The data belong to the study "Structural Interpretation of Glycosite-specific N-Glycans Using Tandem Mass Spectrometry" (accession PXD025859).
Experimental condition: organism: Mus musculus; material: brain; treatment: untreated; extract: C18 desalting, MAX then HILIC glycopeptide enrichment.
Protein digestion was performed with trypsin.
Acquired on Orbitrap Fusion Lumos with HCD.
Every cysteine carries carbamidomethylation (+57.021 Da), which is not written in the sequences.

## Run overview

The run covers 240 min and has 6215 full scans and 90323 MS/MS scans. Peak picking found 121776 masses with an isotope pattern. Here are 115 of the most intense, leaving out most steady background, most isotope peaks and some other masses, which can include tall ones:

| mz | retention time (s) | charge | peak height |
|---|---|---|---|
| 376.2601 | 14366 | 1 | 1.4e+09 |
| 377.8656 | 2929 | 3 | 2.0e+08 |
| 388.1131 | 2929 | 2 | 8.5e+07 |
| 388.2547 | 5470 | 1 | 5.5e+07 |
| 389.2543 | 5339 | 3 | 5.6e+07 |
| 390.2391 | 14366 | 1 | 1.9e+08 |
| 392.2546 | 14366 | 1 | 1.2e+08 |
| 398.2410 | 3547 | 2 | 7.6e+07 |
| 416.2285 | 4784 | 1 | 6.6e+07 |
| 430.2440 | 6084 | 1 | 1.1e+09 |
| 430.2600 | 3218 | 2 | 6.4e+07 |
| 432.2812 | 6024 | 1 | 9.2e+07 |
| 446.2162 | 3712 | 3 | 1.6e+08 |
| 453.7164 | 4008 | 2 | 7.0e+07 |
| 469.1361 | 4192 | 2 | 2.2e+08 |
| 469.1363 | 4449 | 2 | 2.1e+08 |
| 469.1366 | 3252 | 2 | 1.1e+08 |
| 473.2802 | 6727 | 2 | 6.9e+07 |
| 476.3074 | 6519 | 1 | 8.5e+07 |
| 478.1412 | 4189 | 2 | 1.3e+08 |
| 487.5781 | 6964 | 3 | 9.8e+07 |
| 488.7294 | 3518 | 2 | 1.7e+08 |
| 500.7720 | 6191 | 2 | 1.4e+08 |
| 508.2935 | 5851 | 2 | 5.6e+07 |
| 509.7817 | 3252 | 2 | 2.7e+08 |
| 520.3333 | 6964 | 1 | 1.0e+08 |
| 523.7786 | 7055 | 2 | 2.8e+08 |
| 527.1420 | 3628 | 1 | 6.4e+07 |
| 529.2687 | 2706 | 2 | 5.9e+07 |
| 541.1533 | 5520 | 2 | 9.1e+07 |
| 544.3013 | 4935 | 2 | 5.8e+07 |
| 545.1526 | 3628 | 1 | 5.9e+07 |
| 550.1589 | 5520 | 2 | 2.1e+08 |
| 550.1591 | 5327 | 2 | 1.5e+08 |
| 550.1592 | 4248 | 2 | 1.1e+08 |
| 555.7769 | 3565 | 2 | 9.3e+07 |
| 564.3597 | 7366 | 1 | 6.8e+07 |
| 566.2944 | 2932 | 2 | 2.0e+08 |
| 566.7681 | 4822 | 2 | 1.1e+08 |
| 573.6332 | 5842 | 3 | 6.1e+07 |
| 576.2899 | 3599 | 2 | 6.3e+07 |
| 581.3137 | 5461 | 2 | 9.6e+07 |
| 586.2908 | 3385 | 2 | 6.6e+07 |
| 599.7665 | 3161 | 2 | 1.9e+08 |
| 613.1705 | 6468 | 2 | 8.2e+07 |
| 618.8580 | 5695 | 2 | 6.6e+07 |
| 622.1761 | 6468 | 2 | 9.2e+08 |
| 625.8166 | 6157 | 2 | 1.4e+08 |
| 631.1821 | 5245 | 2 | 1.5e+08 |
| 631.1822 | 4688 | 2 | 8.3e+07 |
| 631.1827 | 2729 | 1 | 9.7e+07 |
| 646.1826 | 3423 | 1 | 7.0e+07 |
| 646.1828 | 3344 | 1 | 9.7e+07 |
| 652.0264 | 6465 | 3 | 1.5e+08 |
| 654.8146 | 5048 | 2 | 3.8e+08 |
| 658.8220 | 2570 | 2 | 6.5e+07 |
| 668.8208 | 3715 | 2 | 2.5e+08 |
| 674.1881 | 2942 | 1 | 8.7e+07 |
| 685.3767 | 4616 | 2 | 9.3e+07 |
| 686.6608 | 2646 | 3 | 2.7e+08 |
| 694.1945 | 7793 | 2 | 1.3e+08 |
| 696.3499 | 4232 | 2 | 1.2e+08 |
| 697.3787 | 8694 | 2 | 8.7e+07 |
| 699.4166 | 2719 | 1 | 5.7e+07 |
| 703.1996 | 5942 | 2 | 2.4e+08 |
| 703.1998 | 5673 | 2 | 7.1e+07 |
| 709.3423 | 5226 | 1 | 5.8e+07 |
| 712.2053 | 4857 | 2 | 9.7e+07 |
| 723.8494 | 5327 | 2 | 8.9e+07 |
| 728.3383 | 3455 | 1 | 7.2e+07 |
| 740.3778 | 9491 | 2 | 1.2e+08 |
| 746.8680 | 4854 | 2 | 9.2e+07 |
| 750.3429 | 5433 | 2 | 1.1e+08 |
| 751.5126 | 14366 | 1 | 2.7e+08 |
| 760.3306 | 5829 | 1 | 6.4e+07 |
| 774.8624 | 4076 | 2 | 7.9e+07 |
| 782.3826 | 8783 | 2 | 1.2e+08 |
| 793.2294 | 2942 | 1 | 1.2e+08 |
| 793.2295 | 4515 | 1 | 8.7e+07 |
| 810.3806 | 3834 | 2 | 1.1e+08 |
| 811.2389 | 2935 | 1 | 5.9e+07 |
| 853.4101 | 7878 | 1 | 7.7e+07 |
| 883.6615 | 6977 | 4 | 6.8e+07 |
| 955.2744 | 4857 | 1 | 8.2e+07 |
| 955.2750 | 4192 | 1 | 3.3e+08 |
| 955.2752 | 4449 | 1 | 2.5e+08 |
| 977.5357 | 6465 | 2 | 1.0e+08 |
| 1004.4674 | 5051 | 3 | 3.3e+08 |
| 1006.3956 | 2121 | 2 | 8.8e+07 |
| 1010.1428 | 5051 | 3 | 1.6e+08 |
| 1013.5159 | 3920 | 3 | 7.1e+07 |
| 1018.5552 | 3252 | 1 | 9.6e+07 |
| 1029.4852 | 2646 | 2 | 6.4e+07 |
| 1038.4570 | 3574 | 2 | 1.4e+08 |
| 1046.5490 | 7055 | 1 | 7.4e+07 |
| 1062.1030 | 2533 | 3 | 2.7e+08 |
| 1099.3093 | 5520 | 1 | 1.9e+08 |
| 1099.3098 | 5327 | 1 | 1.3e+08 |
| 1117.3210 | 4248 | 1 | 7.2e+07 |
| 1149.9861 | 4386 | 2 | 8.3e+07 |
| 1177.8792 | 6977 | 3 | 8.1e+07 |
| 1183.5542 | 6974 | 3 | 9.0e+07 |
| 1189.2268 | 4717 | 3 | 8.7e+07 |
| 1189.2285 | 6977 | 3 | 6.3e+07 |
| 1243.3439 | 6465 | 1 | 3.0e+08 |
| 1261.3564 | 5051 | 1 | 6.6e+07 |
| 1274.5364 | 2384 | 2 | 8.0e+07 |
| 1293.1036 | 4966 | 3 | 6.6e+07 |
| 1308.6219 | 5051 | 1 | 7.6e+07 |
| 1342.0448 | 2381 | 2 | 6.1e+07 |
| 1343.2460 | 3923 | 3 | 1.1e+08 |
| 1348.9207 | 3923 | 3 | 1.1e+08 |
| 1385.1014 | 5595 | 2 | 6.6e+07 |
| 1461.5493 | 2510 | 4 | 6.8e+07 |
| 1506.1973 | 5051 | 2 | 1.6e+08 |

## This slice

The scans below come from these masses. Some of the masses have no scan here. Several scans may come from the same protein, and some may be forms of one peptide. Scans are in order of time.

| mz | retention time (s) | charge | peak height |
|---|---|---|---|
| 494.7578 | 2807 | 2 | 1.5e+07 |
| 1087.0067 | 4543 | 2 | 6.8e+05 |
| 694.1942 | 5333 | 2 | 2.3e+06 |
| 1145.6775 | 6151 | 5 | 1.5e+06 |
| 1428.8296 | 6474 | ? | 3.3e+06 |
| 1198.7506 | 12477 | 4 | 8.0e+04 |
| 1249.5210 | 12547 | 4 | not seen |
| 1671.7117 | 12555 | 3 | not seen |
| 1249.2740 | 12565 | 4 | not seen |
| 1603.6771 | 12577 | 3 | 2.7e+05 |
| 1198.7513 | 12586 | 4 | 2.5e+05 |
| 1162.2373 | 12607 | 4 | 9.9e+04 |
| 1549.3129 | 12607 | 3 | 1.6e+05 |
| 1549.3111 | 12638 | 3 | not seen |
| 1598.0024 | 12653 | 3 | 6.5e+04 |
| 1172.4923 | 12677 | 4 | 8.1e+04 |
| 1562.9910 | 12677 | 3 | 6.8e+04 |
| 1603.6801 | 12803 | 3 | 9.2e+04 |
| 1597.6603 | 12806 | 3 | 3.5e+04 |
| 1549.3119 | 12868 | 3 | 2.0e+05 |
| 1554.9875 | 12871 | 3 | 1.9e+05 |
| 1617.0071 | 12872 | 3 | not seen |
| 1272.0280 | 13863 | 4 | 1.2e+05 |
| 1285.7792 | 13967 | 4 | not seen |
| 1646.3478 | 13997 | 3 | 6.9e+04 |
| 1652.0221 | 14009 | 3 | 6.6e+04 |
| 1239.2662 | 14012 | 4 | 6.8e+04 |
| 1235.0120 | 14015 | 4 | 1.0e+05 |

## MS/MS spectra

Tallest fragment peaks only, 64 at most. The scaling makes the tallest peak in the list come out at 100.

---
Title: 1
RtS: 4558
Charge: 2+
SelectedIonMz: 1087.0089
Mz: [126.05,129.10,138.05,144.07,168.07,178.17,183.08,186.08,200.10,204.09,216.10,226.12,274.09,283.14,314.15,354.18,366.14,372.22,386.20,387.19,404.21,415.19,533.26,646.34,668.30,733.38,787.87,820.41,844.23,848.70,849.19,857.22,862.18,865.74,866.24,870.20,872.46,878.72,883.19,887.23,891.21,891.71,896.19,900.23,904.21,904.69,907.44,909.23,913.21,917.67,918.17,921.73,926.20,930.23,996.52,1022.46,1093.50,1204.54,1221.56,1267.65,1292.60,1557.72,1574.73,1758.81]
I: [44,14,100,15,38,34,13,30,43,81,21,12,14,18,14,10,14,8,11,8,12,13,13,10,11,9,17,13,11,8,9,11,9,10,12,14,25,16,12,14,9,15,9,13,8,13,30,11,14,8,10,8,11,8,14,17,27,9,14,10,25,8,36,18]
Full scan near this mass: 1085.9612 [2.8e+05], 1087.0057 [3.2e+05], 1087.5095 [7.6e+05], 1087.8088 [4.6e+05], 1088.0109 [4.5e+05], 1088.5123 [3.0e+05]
Top candidate: AQNTPSPGQAQADSSSLEQEK - 0.99
From: Myotubularin-related protein 5 (Sbf1, Q6ZPE2)
Matched peaks:
mz,ion
129.10,y1-H2O
183.08,b2-NH3
200.10,b2
283.14,internal PGQ
314.15,b3
354.18,internal PGQA
386.20,y3-H2O
404.21,y3
415.19,b4
533.26,y4
646.34,y5
733.38,y6
787.87,y15++
820.41,y7
907.44,y8
1022.46,y9
1093.50,y10
1204.54,y11-NH3
1221.56,y11
1292.60,y12
1557.72,y15-NH3
1574.73,y15
1758.81,y17

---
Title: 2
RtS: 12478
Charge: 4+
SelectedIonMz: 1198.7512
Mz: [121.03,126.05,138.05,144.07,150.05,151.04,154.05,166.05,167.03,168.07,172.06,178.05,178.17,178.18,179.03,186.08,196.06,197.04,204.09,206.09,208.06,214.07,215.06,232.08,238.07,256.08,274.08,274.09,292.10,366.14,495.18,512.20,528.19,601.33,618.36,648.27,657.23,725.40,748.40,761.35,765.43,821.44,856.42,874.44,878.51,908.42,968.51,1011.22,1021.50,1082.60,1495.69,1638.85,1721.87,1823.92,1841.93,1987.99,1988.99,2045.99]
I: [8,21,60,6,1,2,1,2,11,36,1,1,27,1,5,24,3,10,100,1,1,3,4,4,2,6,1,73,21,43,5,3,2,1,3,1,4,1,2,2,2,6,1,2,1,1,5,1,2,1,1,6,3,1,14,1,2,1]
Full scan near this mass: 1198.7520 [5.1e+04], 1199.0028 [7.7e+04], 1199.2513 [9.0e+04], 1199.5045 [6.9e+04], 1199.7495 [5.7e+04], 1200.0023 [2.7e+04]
Top candidate: MTQESALIFPFLNK, glycosylated (about 3153 Da of glycan, composition uncertain) - 0.90
From: Cell adhesion molecule 3 (Cadm3, Q99N28)
Matched peaks:
mz,ion
138.05,HexNAc fragment oxonium
144.07,HexNAc fragment oxonium
168.07,HexNAc-2H2O oxonium
186.08,HexNAc-H2O oxonium
204.09,HexNAc oxonium
274.09,NeuAc-H2O oxonium
292.10,NeuAc oxonium
366.14,HexHexNAc oxonium
512.20,HexHexNAcFuc oxonium
528.19,Hex2HexNAc oxonium
601.33,y5-NH3
618.36,y5
648.27,b6
657.23,HexHexNAcNeuAc oxonium
748.40,y6-NH3
761.35,b7
765.43,y6
856.42,b8-H2O
874.44,b8
878.51,y7
1021.50,b9
1638.85,Y0
1841.93,Y1
1987.99,Y1+Fuc
1988.99,Y1+Fuc 13C

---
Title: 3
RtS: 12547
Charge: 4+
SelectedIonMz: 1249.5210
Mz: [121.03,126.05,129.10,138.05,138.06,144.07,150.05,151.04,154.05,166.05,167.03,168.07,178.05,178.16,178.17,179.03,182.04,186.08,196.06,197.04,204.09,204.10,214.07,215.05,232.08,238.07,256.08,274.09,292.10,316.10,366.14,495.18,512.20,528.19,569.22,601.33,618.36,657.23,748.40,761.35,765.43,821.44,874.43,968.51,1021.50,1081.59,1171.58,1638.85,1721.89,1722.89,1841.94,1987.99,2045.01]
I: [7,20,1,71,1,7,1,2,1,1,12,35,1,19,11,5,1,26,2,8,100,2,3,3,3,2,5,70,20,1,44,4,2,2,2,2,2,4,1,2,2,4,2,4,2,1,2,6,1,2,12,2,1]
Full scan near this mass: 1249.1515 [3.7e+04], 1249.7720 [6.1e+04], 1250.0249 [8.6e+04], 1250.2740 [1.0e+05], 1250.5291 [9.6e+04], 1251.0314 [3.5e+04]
Top candidate: MTQESALIFPFLNK with an N-glycan of about 3356 Da, composition not settled - 0.90
From: Cell adhesion molecule 3 (Cadm3, Q99N28)
Matched peaks:
mz,ion
129.10,y1-H2O
138.05,HexNAc fragment oxonium
144.07,HexNAc fragment oxonium
168.07,HexNAc-2H2O oxonium
186.08,HexNAc-H2O oxonium
204.09,HexNAc oxonium
274.09,NeuAc-H2O oxonium
292.10,NeuAc oxonium
366.14,HexHexNAc oxonium
512.20,HexHexNAcFuc oxonium
528.19,Hex2HexNAc oxonium
601.33,y5-NH3
618.36,y5
657.23,HexHexNAcNeuAc oxonium
748.40,y6-NH3
761.35,b7
765.43,y6
874.43,b8
1021.50,b9
1638.85,Y0
1841.94,Y1
1987.99,Y1+Fuc
2045.01,Y2

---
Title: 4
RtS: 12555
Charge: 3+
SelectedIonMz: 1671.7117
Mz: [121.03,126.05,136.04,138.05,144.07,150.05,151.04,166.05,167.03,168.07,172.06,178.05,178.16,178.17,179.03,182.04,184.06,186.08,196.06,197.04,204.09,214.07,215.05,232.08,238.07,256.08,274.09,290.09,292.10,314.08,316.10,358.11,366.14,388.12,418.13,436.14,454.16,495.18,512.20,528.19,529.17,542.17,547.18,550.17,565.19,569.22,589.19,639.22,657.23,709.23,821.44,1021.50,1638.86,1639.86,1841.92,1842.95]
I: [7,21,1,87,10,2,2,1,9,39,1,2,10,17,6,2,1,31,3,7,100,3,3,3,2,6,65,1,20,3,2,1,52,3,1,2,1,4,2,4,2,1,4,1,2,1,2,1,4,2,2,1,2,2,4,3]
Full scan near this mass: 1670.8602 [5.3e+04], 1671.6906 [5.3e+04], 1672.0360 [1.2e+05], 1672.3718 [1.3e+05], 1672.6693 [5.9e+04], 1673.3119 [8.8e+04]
Top candidate: none found

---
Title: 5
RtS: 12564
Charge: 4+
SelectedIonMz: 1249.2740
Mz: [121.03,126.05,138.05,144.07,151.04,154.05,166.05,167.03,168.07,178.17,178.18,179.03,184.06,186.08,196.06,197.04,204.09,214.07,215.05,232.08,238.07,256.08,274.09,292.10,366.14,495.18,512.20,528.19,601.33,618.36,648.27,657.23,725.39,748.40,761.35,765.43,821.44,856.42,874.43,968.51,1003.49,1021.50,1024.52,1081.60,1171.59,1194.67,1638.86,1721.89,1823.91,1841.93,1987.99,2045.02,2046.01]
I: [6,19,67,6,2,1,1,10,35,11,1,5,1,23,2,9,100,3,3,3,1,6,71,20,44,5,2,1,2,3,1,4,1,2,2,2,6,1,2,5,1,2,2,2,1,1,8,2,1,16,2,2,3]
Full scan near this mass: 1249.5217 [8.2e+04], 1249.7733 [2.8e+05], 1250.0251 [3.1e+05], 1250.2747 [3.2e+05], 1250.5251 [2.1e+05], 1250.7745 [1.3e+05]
Top candidate: MTQESALIFPFLNK plus an N-glycan near 3355 Da; its composition is open - 0.90
From: Cell adhesion molecule 3 (Cadm3, Q99N28)
Matched peaks:
mz,ion
138.05,HexNAc fragment oxonium
144.07,HexNAc fragment oxonium
168.07,HexNAc-2H2O oxonium
186.08,HexNAc-H2O oxonium
204.09,HexNAc oxonium
274.09,NeuAc-H2O oxonium
292.10,NeuAc oxonium
366.14,HexHexNAc oxonium
528.19,Hex2HexNAc oxonium
601.33,y5-NH3
618.36,y5
648.27,b6
657.23,HexHexNAcNeuAc oxonium
748.40,y6-NH3
761.35,b7
765.43,y6
856.42,b8-H2O
874.43,b8
1003.49,b9-H2O
1021.50,b9
1638.86,Y0
1841.93,Y1
2045.02,Y2
2046.01,Y2 13C

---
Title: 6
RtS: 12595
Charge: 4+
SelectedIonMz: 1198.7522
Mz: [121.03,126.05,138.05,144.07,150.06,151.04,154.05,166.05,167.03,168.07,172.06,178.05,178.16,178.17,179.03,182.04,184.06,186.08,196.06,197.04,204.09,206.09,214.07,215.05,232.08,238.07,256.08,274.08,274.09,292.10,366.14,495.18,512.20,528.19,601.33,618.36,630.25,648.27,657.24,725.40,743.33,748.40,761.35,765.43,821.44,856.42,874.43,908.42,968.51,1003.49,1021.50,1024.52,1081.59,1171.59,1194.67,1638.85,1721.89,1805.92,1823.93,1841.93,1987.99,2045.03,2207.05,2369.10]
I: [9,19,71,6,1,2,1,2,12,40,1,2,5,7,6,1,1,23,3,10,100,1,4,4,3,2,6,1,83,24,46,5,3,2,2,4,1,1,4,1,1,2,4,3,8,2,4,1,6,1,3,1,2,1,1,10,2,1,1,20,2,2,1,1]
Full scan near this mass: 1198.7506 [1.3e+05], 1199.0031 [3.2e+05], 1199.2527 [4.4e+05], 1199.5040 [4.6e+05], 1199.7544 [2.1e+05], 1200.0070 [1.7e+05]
Top candidate: MTQESALIFPFLNK carrying about 3153 Da of N-glycan of unsettled composition - 0.90
From: Cell adhesion molecule 3 (Cadm3, Q99N28)
Matched peaks:
mz,ion
138.05,HexNAc fragment oxonium
144.07,HexNAc fragment oxonium
168.07,HexNAc-2H2O oxonium
186.08,HexNAc-H2O oxonium
204.09,HexNAc oxonium
274.09,NeuAc-H2O oxonium
292.10,NeuAc oxonium
366.14,HexHexNAc oxonium
512.20,HexHexNAcFuc oxonium
528.19,Hex2HexNAc oxonium
601.33,y5-NH3
618.36,y5
630.25,b6-H2O
648.27,b6
657.24,HexHexNAcNeuAc oxonium
743.33,b7-H2O
748.40,y6-NH3
761.35,b7
765.43,y6
856.42,b8-H2O
874.43,b8
1003.49,b9-H2O
1021.50,b9
1638.85,Y0
1841.93,Y1
1987.99,Y1+Fuc
2045.03,Y2
2207.05,Y3

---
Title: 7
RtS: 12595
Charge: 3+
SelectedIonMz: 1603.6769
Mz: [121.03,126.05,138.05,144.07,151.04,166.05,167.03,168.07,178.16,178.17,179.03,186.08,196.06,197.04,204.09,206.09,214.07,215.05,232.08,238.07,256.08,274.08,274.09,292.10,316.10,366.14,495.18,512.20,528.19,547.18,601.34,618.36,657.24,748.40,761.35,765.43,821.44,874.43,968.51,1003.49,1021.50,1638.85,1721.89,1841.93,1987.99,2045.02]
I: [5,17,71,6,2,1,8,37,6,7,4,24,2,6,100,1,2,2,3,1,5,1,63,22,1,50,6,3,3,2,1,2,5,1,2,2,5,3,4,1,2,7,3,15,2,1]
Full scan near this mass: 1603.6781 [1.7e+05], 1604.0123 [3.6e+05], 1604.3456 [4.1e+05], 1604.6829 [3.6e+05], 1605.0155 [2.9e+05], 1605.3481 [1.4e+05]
Top candidate: MTQESALIFPFLNK carrying about 3170 Da of N-glycan of unsettled composition - 0.90
From: Cell adhesion molecule 3 (Cadm3, Q99N28)
Matched peaks:
mz,ion
138.05,HexNAc fragment oxonium
144.07,HexNAc fragment oxonium
168.07,HexNAc-2H2O oxonium
186.08,HexNAc-H2O oxonium
204.09,HexNAc oxonium
274.09,NeuAc-H2O oxonium
292.10,NeuAc oxonium
366.14,HexHexNAc oxonium
512.20,HexHexNAcFuc oxonium
528.19,Hex2HexNAc oxonium
601.34,y5-NH3
618.36,y5
657.24,HexHexNAcNeuAc oxonium
748.40,y6-NH3
761.35,b7
765.43,y6
874.43,b8
1003.49,b9-H2O
1021.50,b9
1638.85,Y0
1841.93,Y1
1987.99,Y1+Fuc
2045.02,Y2

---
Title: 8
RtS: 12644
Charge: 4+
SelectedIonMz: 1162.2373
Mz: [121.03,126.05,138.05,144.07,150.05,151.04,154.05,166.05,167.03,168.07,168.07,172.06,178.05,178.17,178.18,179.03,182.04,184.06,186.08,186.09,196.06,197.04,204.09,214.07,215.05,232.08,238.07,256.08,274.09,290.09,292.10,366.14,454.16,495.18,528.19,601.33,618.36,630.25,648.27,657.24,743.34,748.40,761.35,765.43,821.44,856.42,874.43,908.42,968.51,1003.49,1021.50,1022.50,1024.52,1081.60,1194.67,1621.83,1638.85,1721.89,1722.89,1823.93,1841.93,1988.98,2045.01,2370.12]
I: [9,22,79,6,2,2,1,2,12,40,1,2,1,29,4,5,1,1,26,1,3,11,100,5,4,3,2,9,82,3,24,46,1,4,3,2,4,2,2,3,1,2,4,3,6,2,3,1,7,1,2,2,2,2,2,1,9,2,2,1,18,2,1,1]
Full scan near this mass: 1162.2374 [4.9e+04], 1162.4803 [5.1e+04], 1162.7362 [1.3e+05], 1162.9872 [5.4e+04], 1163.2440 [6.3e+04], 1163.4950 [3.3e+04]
Top candidate: MTQESALIFPFLN(HexNAc5Hex6Fuc1NeuAc3)K - 0.90
From: Cell adhesion molecule 3 (Cadm3, Q99N28)
Matched peaks:
mz,ion
138.05,HexNAc fragment oxonium
144.07,HexNAc fragment oxonium
168.07,HexNAc-2H2O oxonium
186.08,HexNAc-H2O oxonium
204.09,HexNAc oxonium
274.09,NeuAc-H2O oxonium
292.10,NeuAc oxonium
366.14,HexHexNAc oxonium
528.19,Hex2HexNAc oxonium
601.33,y5-NH3
618.36,y5
630.25,b6-H2O
648.27,b6
657.24,HexHexNAcNeuAc oxonium
743.34,b7-H2O
748.40,y6-NH3
761.35,b7
765.43,y6
856.42,b8-H2O
874.43,b8
1003.49,b9-H2O
1021.50,b9
1022.50,b9 13C
1638.85,Y0
1841.93,Y1
2045.01,Y2

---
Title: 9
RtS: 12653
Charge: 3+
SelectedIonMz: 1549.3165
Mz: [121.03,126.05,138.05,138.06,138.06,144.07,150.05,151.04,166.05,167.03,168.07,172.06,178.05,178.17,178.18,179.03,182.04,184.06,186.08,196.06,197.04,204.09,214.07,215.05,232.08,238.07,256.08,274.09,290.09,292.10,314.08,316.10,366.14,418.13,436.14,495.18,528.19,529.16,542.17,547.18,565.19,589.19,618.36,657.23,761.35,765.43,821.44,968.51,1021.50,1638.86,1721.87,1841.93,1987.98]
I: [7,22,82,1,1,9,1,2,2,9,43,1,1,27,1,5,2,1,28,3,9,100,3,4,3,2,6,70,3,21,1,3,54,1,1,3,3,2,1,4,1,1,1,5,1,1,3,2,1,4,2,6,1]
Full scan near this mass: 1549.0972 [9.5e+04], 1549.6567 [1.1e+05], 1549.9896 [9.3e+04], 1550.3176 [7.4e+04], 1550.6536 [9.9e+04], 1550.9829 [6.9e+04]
Top candidate: MTQESALIFPFLN(HexNAc5Hex6Fuc1NeuAc3)K - 0.90
From: Cell adhesion molecule 3 (Cadm3, Q99N28)
Matched peaks:
mz,ion
138.05,HexNAc fragment oxonium
144.07,HexNAc fragment oxonium
168.07,HexNAc-2H2O oxonium
186.08,HexNAc-H2O oxonium
204.09,HexNAc oxonium
274.09,NeuAc-H2O oxonium
292.10,NeuAc oxonium
366.14,HexHexNAc oxonium
528.19,Hex2HexNAc oxonium
618.36,y5
657.23,HexHexNAcNeuAc oxonium
761.35,b7
765.43,y6
1021.50,b9
1638.86,Y0
1841.93,Y1
1987.98,Y1+Fuc

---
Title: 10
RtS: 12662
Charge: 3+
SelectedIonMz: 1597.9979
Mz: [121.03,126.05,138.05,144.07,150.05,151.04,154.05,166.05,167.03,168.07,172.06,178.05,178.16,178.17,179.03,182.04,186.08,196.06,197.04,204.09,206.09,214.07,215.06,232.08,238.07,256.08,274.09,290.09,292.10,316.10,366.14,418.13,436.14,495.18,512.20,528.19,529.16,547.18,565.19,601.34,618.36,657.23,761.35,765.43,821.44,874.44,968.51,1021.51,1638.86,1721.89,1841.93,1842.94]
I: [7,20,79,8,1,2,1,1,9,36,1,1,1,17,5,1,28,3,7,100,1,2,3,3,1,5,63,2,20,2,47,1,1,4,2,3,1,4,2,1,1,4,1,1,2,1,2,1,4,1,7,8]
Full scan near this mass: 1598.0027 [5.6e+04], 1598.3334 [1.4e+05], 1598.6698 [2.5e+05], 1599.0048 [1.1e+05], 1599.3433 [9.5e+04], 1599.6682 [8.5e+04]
Top candidate: MTQESALIFPFLNK plus an N-glycan near 3153 Da; its composition is open - 0.90
From: Cell adhesion molecule 3 (Cadm3, Q99N28)
Matched peaks:
mz,ion
138.05,HexNAc fragment oxonium
144.07,HexNAc fragment oxonium
168.07,HexNAc-2H2O oxonium
186.08,HexNAc-H2O oxonium
204.09,HexNAc oxonium
274.09,NeuAc-H2O oxonium
292.10,NeuAc oxonium
366.14,HexHexNAc oxonium
512.20,HexHexNAcFuc oxonium
528.19,Hex2HexNAc oxonium
601.34,y5-NH3
618.36,y5
657.23,HexHexNAcNeuAc oxonium
761.35,b7
765.43,y6
874.44,b8
1021.51,b9
1638.86,Y0
1841.93,Y1
1842.94,Y1 13C

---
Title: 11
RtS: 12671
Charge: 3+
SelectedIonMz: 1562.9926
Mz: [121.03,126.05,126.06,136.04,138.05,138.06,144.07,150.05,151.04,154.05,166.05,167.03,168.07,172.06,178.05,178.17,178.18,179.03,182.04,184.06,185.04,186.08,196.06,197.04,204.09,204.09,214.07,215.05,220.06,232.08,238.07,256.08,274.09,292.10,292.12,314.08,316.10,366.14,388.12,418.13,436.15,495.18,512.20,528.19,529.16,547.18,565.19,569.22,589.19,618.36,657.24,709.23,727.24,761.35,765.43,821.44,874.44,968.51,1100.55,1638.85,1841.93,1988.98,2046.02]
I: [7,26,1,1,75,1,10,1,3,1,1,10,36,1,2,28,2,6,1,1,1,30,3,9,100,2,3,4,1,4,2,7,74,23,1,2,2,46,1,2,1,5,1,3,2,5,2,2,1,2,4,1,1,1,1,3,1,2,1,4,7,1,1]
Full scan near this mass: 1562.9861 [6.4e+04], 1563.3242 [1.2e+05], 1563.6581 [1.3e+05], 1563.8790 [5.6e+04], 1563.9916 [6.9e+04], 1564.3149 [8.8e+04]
Top candidate: MTQESALIFPFLN(HexNAc6Hex5Fuc1NeuAc3)K - 0.90
From: Cell adhesion molecule 3 (Cadm3, Q99N28)
Matched peaks:
mz,ion
138.05,HexNAc fragment oxonium
144.07,HexNAc fragment oxonium
168.07,HexNAc-2H2O oxonium
186.08,HexNAc-H2O oxonium
204.09,HexNAc oxonium
274.09,NeuAc-H2O oxonium
292.10,NeuAc oxonium
366.14,HexHexNAc oxonium
512.20,HexHexNAcFuc oxonium
528.19,Hex2HexNAc oxonium
618.36,y5
657.24,HexHexNAcNeuAc oxonium
761.35,b7
765.43,y6
874.44,b8
1100.55,b10-H2O
1638.85,Y0
1841.93,Y1

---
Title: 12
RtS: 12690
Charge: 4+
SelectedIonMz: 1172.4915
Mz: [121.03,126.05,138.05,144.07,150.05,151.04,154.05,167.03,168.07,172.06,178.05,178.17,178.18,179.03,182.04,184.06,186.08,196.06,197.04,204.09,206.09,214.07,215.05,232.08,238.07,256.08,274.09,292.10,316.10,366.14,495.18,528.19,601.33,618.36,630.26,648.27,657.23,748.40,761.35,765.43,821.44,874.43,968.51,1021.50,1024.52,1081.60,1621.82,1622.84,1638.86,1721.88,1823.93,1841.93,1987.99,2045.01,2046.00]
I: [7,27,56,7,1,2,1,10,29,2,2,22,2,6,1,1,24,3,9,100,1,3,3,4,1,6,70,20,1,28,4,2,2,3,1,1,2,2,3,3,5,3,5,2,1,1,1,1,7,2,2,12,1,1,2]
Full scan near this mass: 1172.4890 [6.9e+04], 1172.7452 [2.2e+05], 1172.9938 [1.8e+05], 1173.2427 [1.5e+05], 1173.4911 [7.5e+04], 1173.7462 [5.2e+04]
Top candidate: MTQESALIFPFLN(HexNAc6Hex5Fuc1NeuAc3)K - 0.90
From: Cell adhesion molecule 3 (Cadm3, Q99N28)
Matched peaks:
mz,ion
138.05,HexNAc fragment oxonium
144.07,HexNAc fragment oxonium
168.07,HexNAc-2H2O oxonium
186.08,HexNAc-H2O oxonium
204.09,HexNAc oxonium
274.09,NeuAc-H2O oxonium
292.10,NeuAc oxonium
366.14,HexHexNAc oxonium
528.19,Hex2HexNAc oxonium
601.33,y5-NH3
618.36,y5
630.26,b6-H2O
648.27,b6
657.23,HexHexNAcNeuAc oxonium
748.40,y6-NH3
761.35,b7
765.43,y6
874.43,b8
1021.50,b9
1638.86,Y0
1841.93,Y1
1987.99,Y1+Fuc
2045.01,Y2
2046.00,Y2 13C

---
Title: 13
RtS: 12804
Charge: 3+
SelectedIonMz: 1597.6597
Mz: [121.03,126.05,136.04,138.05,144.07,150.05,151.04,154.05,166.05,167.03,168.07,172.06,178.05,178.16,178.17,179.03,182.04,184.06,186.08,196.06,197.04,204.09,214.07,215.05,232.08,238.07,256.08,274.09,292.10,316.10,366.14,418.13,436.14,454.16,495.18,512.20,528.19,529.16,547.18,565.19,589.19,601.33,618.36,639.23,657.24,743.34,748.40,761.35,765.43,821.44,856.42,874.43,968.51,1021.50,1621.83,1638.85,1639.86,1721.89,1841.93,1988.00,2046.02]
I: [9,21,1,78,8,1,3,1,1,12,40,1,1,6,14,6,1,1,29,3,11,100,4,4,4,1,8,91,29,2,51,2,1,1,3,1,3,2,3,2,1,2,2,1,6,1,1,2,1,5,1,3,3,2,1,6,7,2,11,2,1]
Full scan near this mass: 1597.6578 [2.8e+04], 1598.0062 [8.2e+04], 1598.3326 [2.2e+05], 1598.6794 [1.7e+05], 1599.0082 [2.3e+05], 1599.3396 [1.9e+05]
Top candidate: MTQESALIFPFLNK carrying about 3152 Da of N-glycan of unsettled composition - 0.90
From: Cell adhesion molecule 3 (Cadm3, Q99N28)
Matched peaks:
mz,ion
138.05,HexNAc fragment oxonium
144.07,HexNAc fragment oxonium
168.07,HexNAc-2H2O oxonium
186.08,HexNAc-H2O oxonium
204.09,HexNAc oxonium
274.09,NeuAc-H2O oxonium
292.10,NeuAc oxonium
366.14,HexHexNAc oxonium
528.19,Hex2HexNAc oxonium
601.33,y5-NH3
618.36,y5
657.24,HexHexNAcNeuAc oxonium
743.34,b7-H2O
748.40,y6-NH3
761.35,b7
765.43,y6
856.42,b8-H2O
874.43,b8
1021.50,b9
1638.85,Y0
1639.86,Y0 13C
1841.93,Y1

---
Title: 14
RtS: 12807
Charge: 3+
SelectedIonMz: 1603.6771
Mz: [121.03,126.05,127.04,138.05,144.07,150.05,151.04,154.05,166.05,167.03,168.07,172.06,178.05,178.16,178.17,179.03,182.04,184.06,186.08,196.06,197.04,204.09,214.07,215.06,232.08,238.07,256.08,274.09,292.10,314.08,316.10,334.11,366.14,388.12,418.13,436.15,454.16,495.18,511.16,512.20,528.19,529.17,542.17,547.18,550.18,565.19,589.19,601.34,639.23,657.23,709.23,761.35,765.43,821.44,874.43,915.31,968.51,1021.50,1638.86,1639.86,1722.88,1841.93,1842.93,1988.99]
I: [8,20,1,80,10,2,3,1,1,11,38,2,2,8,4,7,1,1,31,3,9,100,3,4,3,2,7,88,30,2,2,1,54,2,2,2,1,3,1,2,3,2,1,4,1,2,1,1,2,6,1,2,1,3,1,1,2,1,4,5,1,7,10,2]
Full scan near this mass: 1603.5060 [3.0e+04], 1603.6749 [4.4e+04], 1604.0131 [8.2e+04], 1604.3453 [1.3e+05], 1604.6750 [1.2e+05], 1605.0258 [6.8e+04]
Top candidate: MTQESALIFPFLNK carrying about 3170 Da of N-glycan of unsettled composition - 0.90
From: Cell adhesion molecule 3 (Cadm3, Q99N28)
Matched peaks:
mz,ion
138.05,HexNAc fragment oxonium
144.07,HexNAc fragment oxonium
168.07,HexNAc-2H2O oxonium
186.08,HexNAc-H2O oxonium
204.09,HexNAc oxonium
274.09,NeuAc-H2O oxonium
292.10,NeuAc oxonium
366.14,HexHexNAc oxonium
512.20,HexHexNAcFuc oxonium
528.19,Hex2HexNAc oxonium
601.34,y5-NH3
657.23,HexHexNAcNeuAc oxonium
761.35,b7
765.43,y6
874.43,b8
1021.50,b9
1638.86,Y0
1639.86,Y0 13C
1841.93,Y1
1842.93,Y1 13C

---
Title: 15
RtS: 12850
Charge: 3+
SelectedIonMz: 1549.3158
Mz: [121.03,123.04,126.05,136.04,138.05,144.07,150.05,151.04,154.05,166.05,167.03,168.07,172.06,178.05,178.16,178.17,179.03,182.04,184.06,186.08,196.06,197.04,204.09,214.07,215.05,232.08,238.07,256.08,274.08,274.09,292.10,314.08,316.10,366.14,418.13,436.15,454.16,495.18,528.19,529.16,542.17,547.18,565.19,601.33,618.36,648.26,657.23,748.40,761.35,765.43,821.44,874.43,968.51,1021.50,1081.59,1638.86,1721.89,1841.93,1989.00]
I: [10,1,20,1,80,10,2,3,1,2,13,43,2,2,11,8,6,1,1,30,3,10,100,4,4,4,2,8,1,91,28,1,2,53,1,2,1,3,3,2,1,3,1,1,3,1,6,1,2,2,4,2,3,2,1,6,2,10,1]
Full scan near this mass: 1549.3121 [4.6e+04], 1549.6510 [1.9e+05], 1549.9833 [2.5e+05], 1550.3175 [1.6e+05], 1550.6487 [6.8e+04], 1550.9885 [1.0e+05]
Top candidate: MTQESALIFPFLNK plus an N-glycan near 3007 Da; its composition is open - 0.90
From: Cell adhesion molecule 3 (Cadm3, Q99N28)
Matched peaks:
mz,ion
138.05,HexNAc fragment oxonium
144.07,HexNAc fragment oxonium
168.07,HexNAc-2H2O oxonium
186.08,HexNAc-H2O oxonium
204.09,HexNAc oxonium
274.09,NeuAc-H2O oxonium
292.10,NeuAc oxonium
366.14,HexHexNAc oxonium
528.19,Hex2HexNAc oxonium
601.33,y5-NH3
618.36,y5
648.26,b6
657.23,HexHexNAcNeuAc oxonium
748.40,y6-NH3
761.35,b7
765.43,y6
874.43,b8
1021.50,b9
1638.86,Y0
1841.93,Y1

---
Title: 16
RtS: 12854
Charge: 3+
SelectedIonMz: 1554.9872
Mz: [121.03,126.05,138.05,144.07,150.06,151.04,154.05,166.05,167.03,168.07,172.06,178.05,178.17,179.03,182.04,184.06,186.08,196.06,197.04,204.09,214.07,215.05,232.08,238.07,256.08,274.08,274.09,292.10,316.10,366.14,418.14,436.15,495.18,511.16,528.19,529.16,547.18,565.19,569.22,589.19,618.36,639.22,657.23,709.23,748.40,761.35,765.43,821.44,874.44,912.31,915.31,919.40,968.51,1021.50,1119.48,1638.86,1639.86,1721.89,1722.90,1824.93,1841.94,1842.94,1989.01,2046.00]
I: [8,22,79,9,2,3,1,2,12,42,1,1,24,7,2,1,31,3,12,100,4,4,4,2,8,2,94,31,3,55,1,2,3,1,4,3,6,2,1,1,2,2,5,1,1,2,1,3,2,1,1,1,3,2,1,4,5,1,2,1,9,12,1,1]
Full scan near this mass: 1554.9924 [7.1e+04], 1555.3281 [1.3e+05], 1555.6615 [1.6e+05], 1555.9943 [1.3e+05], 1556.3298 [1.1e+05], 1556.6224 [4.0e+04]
Top candidate: MTQESALIFPFLNK, glycosylated (about 3024 Da of glycan, composition uncertain) - 0.90
From: Cell adhesion molecule 3 (Cadm3, Q99N28)
Matched peaks:
mz,ion
138.05,HexNAc fragment oxonium
144.07,HexNAc fragment oxonium
168.07,HexNAc-2H2O oxonium
186.08,HexNAc-H2O oxonium
204.09,HexNAc oxonium
274.09,NeuAc-H2O oxonium
292.10,NeuAc oxonium
366.14,HexHexNAc oxonium
528.19,Hex2HexNAc oxonium
618.36,y5
657.23,HexHexNAcNeuAc oxonium
748.40,y6-NH3
761.35,b7
765.43,y6
874.44,b8
1021.50,b9
1638.86,Y0
1639.86,Y0 13C
1841.94,Y1
1842.94,Y1 13C

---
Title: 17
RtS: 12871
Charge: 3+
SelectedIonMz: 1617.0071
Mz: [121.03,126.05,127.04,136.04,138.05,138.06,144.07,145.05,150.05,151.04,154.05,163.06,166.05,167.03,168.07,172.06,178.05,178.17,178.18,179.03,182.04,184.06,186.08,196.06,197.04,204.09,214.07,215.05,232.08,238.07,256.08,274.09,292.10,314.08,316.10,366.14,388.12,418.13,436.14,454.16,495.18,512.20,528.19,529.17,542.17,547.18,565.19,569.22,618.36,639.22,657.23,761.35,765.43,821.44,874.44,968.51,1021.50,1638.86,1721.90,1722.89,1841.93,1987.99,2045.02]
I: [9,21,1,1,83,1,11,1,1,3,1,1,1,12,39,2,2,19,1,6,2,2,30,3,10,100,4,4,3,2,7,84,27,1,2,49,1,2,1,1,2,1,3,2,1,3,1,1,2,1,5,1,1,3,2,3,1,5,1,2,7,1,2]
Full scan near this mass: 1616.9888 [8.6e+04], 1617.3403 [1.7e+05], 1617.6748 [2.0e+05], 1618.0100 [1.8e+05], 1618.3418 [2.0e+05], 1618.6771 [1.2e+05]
Top candidate: MTQESALIFPFLN(HexNAc6Hex6Fuc1NeuAc3)K - 0.90
From: Cell adhesion molecule 3 (Cadm3, Q99N28)
Matched peaks:
mz,ion
138.05,HexNAc fragment oxonium
144.07,HexNAc fragment oxonium
168.07,HexNAc-2H2O oxonium
186.08,HexNAc-H2O oxonium
204.09,HexNAc oxonium
274.09,NeuAc-H2O oxonium
292.10,NeuAc oxonium
366.14,HexHexNAc oxonium
512.20,HexHexNAcFuc oxonium
528.19,Hex2HexNAc oxonium
618.36,y5
657.23,HexHexNAcNeuAc oxonium
761.35,b7
765.43,y6
874.44,b8
1021.50,b9
1638.86,Y0
1841.93,Y1
1987.99,Y1+Fuc
2045.02,Y2

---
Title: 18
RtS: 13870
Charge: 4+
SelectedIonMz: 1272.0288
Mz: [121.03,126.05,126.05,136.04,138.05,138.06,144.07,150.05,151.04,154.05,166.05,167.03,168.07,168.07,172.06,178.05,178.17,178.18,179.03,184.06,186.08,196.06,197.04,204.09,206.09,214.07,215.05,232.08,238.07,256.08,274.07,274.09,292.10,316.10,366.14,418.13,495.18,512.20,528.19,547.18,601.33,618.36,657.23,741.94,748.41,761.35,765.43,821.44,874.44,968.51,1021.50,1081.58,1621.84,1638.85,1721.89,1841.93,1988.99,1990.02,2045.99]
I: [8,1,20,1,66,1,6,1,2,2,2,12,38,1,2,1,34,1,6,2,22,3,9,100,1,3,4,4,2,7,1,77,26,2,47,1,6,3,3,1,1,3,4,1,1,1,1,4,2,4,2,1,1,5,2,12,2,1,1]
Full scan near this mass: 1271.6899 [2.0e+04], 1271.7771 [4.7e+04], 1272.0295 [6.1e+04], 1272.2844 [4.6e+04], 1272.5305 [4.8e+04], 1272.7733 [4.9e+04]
Top candidate: MTQESALIFPFLNK with an N-glycan of about 3446 Da, composition not settled - 0.90
From: Cell adhesion molecule 3 (Cadm3, Q99N28)
Matched peaks:
mz,ion
138.05,HexNAc fragment oxonium
144.07,HexNAc fragment oxonium
168.07,HexNAc-2H2O oxonium
186.08,HexNAc-H2O oxonium
204.09,HexNAc oxonium
274.09,NeuAc-H2O oxonium
292.10,NeuAc oxonium
366.14,HexHexNAc oxonium
512.20,HexHexNAcFuc oxonium
528.19,Hex2HexNAc oxonium
601.33,y5-NH3
618.36,y5
657.23,HexHexNAcNeuAc oxonium
748.41,y6-NH3
761.35,b7
765.43,y6
874.44,b8
1021.50,b9
1638.85,Y0
1841.93,Y1

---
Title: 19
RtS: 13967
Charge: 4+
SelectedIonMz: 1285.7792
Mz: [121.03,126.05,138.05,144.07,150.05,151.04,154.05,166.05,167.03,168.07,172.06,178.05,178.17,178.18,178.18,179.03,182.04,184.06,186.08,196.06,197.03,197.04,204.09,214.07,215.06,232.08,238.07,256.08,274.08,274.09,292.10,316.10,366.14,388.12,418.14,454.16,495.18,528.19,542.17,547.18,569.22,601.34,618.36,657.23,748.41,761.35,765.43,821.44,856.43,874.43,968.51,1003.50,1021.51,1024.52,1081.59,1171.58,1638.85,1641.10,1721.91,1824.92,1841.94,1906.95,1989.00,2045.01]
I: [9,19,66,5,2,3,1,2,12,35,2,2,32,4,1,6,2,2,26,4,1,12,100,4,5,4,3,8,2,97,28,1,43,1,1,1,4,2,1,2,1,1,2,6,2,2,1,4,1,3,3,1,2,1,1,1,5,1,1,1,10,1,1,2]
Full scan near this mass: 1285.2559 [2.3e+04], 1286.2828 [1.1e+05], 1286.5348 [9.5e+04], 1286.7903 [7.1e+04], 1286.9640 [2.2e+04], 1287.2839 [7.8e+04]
Top candidate: MTQESALIFPFLNK, glycosylated (about 3501 Da of glycan, composition uncertain) - 0.90
From: Cell adhesion molecule 3 (Cadm3, Q99N28)
Matched peaks:
mz,ion
138.05,HexNAc fragment oxonium
144.07,HexNAc fragment oxonium
168.07,HexNAc-2H2O oxonium
186.08,HexNAc-H2O oxonium
204.09,HexNAc oxonium
274.09,NeuAc-H2O oxonium
292.10,NeuAc oxonium
366.14,HexHexNAc oxonium
528.19,Hex2HexNAc oxonium
601.34,y5-NH3
618.36,y5
657.23,HexHexNAcNeuAc oxonium
748.41,y6-NH3
761.35,b7
765.43,y6
856.43,b8-H2O
874.43,b8
1003.50,b9-H2O
1021.51,b9
1638.85,Y0
1841.94,Y1
2045.01,Y2

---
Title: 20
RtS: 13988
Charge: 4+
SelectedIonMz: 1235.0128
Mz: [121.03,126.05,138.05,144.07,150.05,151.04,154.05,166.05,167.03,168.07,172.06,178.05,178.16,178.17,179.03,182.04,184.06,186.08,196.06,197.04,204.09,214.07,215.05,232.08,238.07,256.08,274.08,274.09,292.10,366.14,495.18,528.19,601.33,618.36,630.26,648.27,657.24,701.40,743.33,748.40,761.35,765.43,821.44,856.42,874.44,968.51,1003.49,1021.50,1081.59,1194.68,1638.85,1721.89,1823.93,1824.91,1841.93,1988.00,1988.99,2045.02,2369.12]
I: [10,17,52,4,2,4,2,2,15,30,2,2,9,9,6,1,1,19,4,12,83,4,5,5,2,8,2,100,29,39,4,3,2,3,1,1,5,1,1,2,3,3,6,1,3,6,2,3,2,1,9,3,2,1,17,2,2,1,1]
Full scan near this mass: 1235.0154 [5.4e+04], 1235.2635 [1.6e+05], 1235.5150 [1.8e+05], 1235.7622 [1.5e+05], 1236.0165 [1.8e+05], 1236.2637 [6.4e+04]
Top candidate: MTQESALIFPFLN(HexNAc5Hex6Fuc1NeuAc4)K - 0.90
From: Cell adhesion molecule 3 (Cadm3, Q99N28)
Matched peaks:
mz,ion
138.05,HexNAc fragment oxonium
144.07,HexNAc fragment oxonium
168.07,HexNAc-2H2O oxonium
186.08,HexNAc-H2O oxonium
204.09,HexNAc oxonium
274.09,NeuAc-H2O oxonium
292.10,NeuAc oxonium
366.14,HexHexNAc oxonium
528.19,Hex2HexNAc oxonium
601.33,y5-NH3
618.36,y5
630.26,b6-H2O
648.27,b6
657.24,HexHexNAcNeuAc oxonium
743.33,b7-H2O
748.40,y6-NH3
761.35,b7
765.43,y6
856.42,b8-H2O
874.44,b8
1003.49,b9-H2O
1021.50,b9
1638.85,Y0
1841.93,Y1
1988.00,Y1+Fuc
2045.02,Y2
2369.12,Y4

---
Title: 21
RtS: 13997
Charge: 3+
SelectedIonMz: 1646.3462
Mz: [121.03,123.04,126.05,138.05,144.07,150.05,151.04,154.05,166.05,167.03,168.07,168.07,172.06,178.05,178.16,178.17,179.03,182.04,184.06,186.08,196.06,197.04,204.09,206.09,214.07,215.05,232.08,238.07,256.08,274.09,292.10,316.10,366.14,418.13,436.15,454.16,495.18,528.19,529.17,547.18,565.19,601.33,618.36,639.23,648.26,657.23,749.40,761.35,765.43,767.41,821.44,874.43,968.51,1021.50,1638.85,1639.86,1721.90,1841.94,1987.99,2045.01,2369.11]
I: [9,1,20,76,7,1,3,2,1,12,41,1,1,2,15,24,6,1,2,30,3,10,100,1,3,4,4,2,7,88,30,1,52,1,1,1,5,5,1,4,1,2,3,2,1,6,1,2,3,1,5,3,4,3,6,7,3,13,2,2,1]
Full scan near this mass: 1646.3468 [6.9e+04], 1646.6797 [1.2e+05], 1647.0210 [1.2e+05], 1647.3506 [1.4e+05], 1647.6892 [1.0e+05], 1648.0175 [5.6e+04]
Top candidate: MTQESALIFPFLN(HexNAc5Hex6Fuc1NeuAc4)K - 0.90
From: Cell adhesion molecule 3 (Cadm3, Q99N28)
Matched peaks:
mz,ion
138.05,HexNAc fragment oxonium
144.07,HexNAc fragment oxonium
168.07,HexNAc-2H2O oxonium
186.08,HexNAc-H2O oxonium
204.09,HexNAc oxonium
274.09,NeuAc-H2O oxonium
292.10,NeuAc oxonium
366.14,HexHexNAc oxonium
528.19,Hex2HexNAc oxonium
601.33,y5-NH3
618.36,y5
648.26,b6
657.23,HexHexNAcNeuAc oxonium
761.35,b7
765.43,y6
874.43,b8
1021.50,b9
1638.85,Y0
1639.86,Y0 13C
1841.94,Y1
1987.99,Y1+Fuc
2045.01,Y2
2369.11,Y4

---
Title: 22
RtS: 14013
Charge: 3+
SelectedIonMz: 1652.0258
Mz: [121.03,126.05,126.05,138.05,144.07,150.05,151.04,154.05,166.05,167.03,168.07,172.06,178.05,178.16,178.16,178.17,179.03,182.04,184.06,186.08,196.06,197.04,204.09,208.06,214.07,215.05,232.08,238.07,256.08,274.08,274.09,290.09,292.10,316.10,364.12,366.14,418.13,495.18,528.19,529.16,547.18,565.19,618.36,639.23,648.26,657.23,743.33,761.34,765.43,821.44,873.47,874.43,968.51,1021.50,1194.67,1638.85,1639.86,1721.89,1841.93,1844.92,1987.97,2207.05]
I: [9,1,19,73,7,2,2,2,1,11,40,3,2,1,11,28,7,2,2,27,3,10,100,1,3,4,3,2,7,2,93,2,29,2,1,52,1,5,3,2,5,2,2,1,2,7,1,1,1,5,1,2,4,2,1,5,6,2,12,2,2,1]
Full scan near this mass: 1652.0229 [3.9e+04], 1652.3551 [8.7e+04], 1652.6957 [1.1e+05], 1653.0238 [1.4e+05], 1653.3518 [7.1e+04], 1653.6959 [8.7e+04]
Top candidate: MTQESALIFPFLNK plus an N-glycan near 3315 Da; its composition is open - 0.90
From: Cell adhesion molecule 3 (Cadm3, Q99N28)
Matched peaks:
mz,ion
138.05,HexNAc fragment oxonium
144.07,HexNAc fragment oxonium
168.07,HexNAc-2H2O oxonium
186.08,HexNAc-H2O oxonium
204.09,HexNAc oxonium
274.09,NeuAc-H2O oxonium
292.10,NeuAc oxonium
366.14,HexHexNAc oxonium
528.19,Hex2HexNAc oxonium
618.36,y5
648.26,b6
657.23,HexHexNAcNeuAc oxonium
743.33,b7-H2O
761.34,b7
765.43,y6
874.43,b8
1021.50,b9
1638.85,Y0
1639.86,Y0 13C
1841.93,Y1
1987.97,Y1+Fuc
2207.05,Y3

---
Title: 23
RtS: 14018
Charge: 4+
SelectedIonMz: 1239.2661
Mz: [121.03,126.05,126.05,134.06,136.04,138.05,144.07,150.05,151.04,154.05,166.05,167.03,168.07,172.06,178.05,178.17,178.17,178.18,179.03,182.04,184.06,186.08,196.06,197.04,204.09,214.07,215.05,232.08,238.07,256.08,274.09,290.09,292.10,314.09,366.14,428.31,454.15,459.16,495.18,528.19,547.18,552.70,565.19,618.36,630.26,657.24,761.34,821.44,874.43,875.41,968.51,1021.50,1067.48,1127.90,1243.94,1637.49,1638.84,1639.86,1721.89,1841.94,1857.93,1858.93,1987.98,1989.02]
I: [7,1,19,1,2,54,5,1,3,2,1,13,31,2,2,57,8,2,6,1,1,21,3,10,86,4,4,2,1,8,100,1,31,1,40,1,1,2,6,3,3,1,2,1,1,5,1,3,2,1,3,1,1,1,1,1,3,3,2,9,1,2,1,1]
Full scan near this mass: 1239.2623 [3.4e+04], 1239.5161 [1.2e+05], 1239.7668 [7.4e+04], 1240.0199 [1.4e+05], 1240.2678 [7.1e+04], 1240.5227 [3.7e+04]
Top candidate: MTQESALIFPFLNK with an N-glycan of about 3315 Da, composition not settled - 0.90
From: Cell adhesion molecule 3 (Cadm3, Q99N28)
Matched peaks:
mz,ion
138.05,HexNAc fragment oxonium
144.07,HexNAc fragment oxonium
168.07,HexNAc-2H2O oxonium
186.08,HexNAc-H2O oxonium
204.09,HexNAc oxonium
274.09,NeuAc-H2O oxonium
292.10,NeuAc oxonium
366.14,HexHexNAc oxonium
528.19,Hex2HexNAc oxonium
618.36,y5
630.26,b6-H2O
657.24,HexHexNAcNeuAc oxonium
761.34,b7
874.43,b8
1021.50,b9
1638.84,Y0
1639.86,Y0 13C
1841.94,Y1
1987.98,Y1+Fuc

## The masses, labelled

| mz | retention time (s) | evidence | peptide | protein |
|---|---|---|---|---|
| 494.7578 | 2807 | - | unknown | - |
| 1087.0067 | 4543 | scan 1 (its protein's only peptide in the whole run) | AQNTPSPGQAQADSSSLEQEK | Sbf1 (rests on one peptide) |
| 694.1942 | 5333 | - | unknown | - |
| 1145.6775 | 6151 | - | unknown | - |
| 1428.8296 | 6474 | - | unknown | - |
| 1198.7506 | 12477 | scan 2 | MTQESALIFPFLNK carrying about 3153 Da of N-glycan of unsettled composition | Cadm3 |
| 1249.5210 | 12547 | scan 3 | MTQESALIFPFLNK with an N-glycan of about 3356 Da, composition not settled | Cadm3 |
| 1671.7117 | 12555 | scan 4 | unknown | - |
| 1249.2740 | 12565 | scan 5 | MTQESALIFPFLNK carrying about 3355 Da of N-glycan of unsettled composition | Cadm3 |
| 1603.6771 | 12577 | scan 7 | MTQESALIFPFLNK, glycosylated (about 3170 Da of glycan, composition uncertain) | Cadm3 |
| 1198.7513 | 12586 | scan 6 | MTQESALIFPFLNK carrying about 3153 Da of N-glycan of unsettled composition | Cadm3 |
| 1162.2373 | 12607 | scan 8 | MTQESALIFPFLN(HexNAc5Hex6Fuc1NeuAc3)K | Cadm3 |
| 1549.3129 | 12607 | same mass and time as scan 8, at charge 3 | MTQESALIFPFLN(HexNAc5Hex6Fuc1NeuAc3)K | Cadm3 |
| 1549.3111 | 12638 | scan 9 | MTQESALIFPFLN(HexNAc5Hex6Fuc1NeuAc3)K | Cadm3 |
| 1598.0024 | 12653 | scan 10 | MTQESALIFPFLNK with an N-glycan of about 3153 Da, composition not settled | Cadm3 |
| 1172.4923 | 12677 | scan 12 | MTQESALIFPFLN(HexNAc6Hex5Fuc1NeuAc3)K | Cadm3 |
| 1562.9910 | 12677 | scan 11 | MTQESALIFPFLN(HexNAc6Hex5Fuc1NeuAc3)K | Cadm3 |
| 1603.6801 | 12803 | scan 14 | MTQESALIFPFLNK carrying about 3170 Da of N-glycan of unsettled composition | Cadm3 |
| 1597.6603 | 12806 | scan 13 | MTQESALIFPFLNK with an N-glycan of about 3152 Da, composition not settled | Cadm3 |
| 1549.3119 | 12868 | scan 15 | MTQESALIFPFLNK with an N-glycan of about 3007 Da, composition not settled | Cadm3 |
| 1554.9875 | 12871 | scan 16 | MTQESALIFPFLNK with an N-glycan of about 3024 Da, composition not settled | Cadm3 |
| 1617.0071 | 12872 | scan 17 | MTQESALIFPFLN(HexNAc6Hex6Fuc1NeuAc3)K | Cadm3 |
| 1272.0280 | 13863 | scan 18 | MTQESALIFPFLNK carrying about 3446 Da of N-glycan of unsettled composition | Cadm3 |
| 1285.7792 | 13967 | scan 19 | MTQESALIFPFLNK, glycosylated (about 3501 Da of glycan, composition uncertain) | Cadm3 |
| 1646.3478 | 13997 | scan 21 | MTQESALIFPFLN(HexNAc5Hex6Fuc1NeuAc4)K | Cadm3 |
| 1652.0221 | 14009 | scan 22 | MTQESALIFPFLNK carrying about 3315 Da of N-glycan of unsettled composition | Cadm3 |
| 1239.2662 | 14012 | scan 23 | MTQESALIFPFLNK, glycosylated (about 3315 Da of glycan, composition uncertain) | Cadm3 |
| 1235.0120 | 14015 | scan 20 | MTQESALIFPFLN(HexNAc5Hex6Fuc1NeuAc4)K | Cadm3 |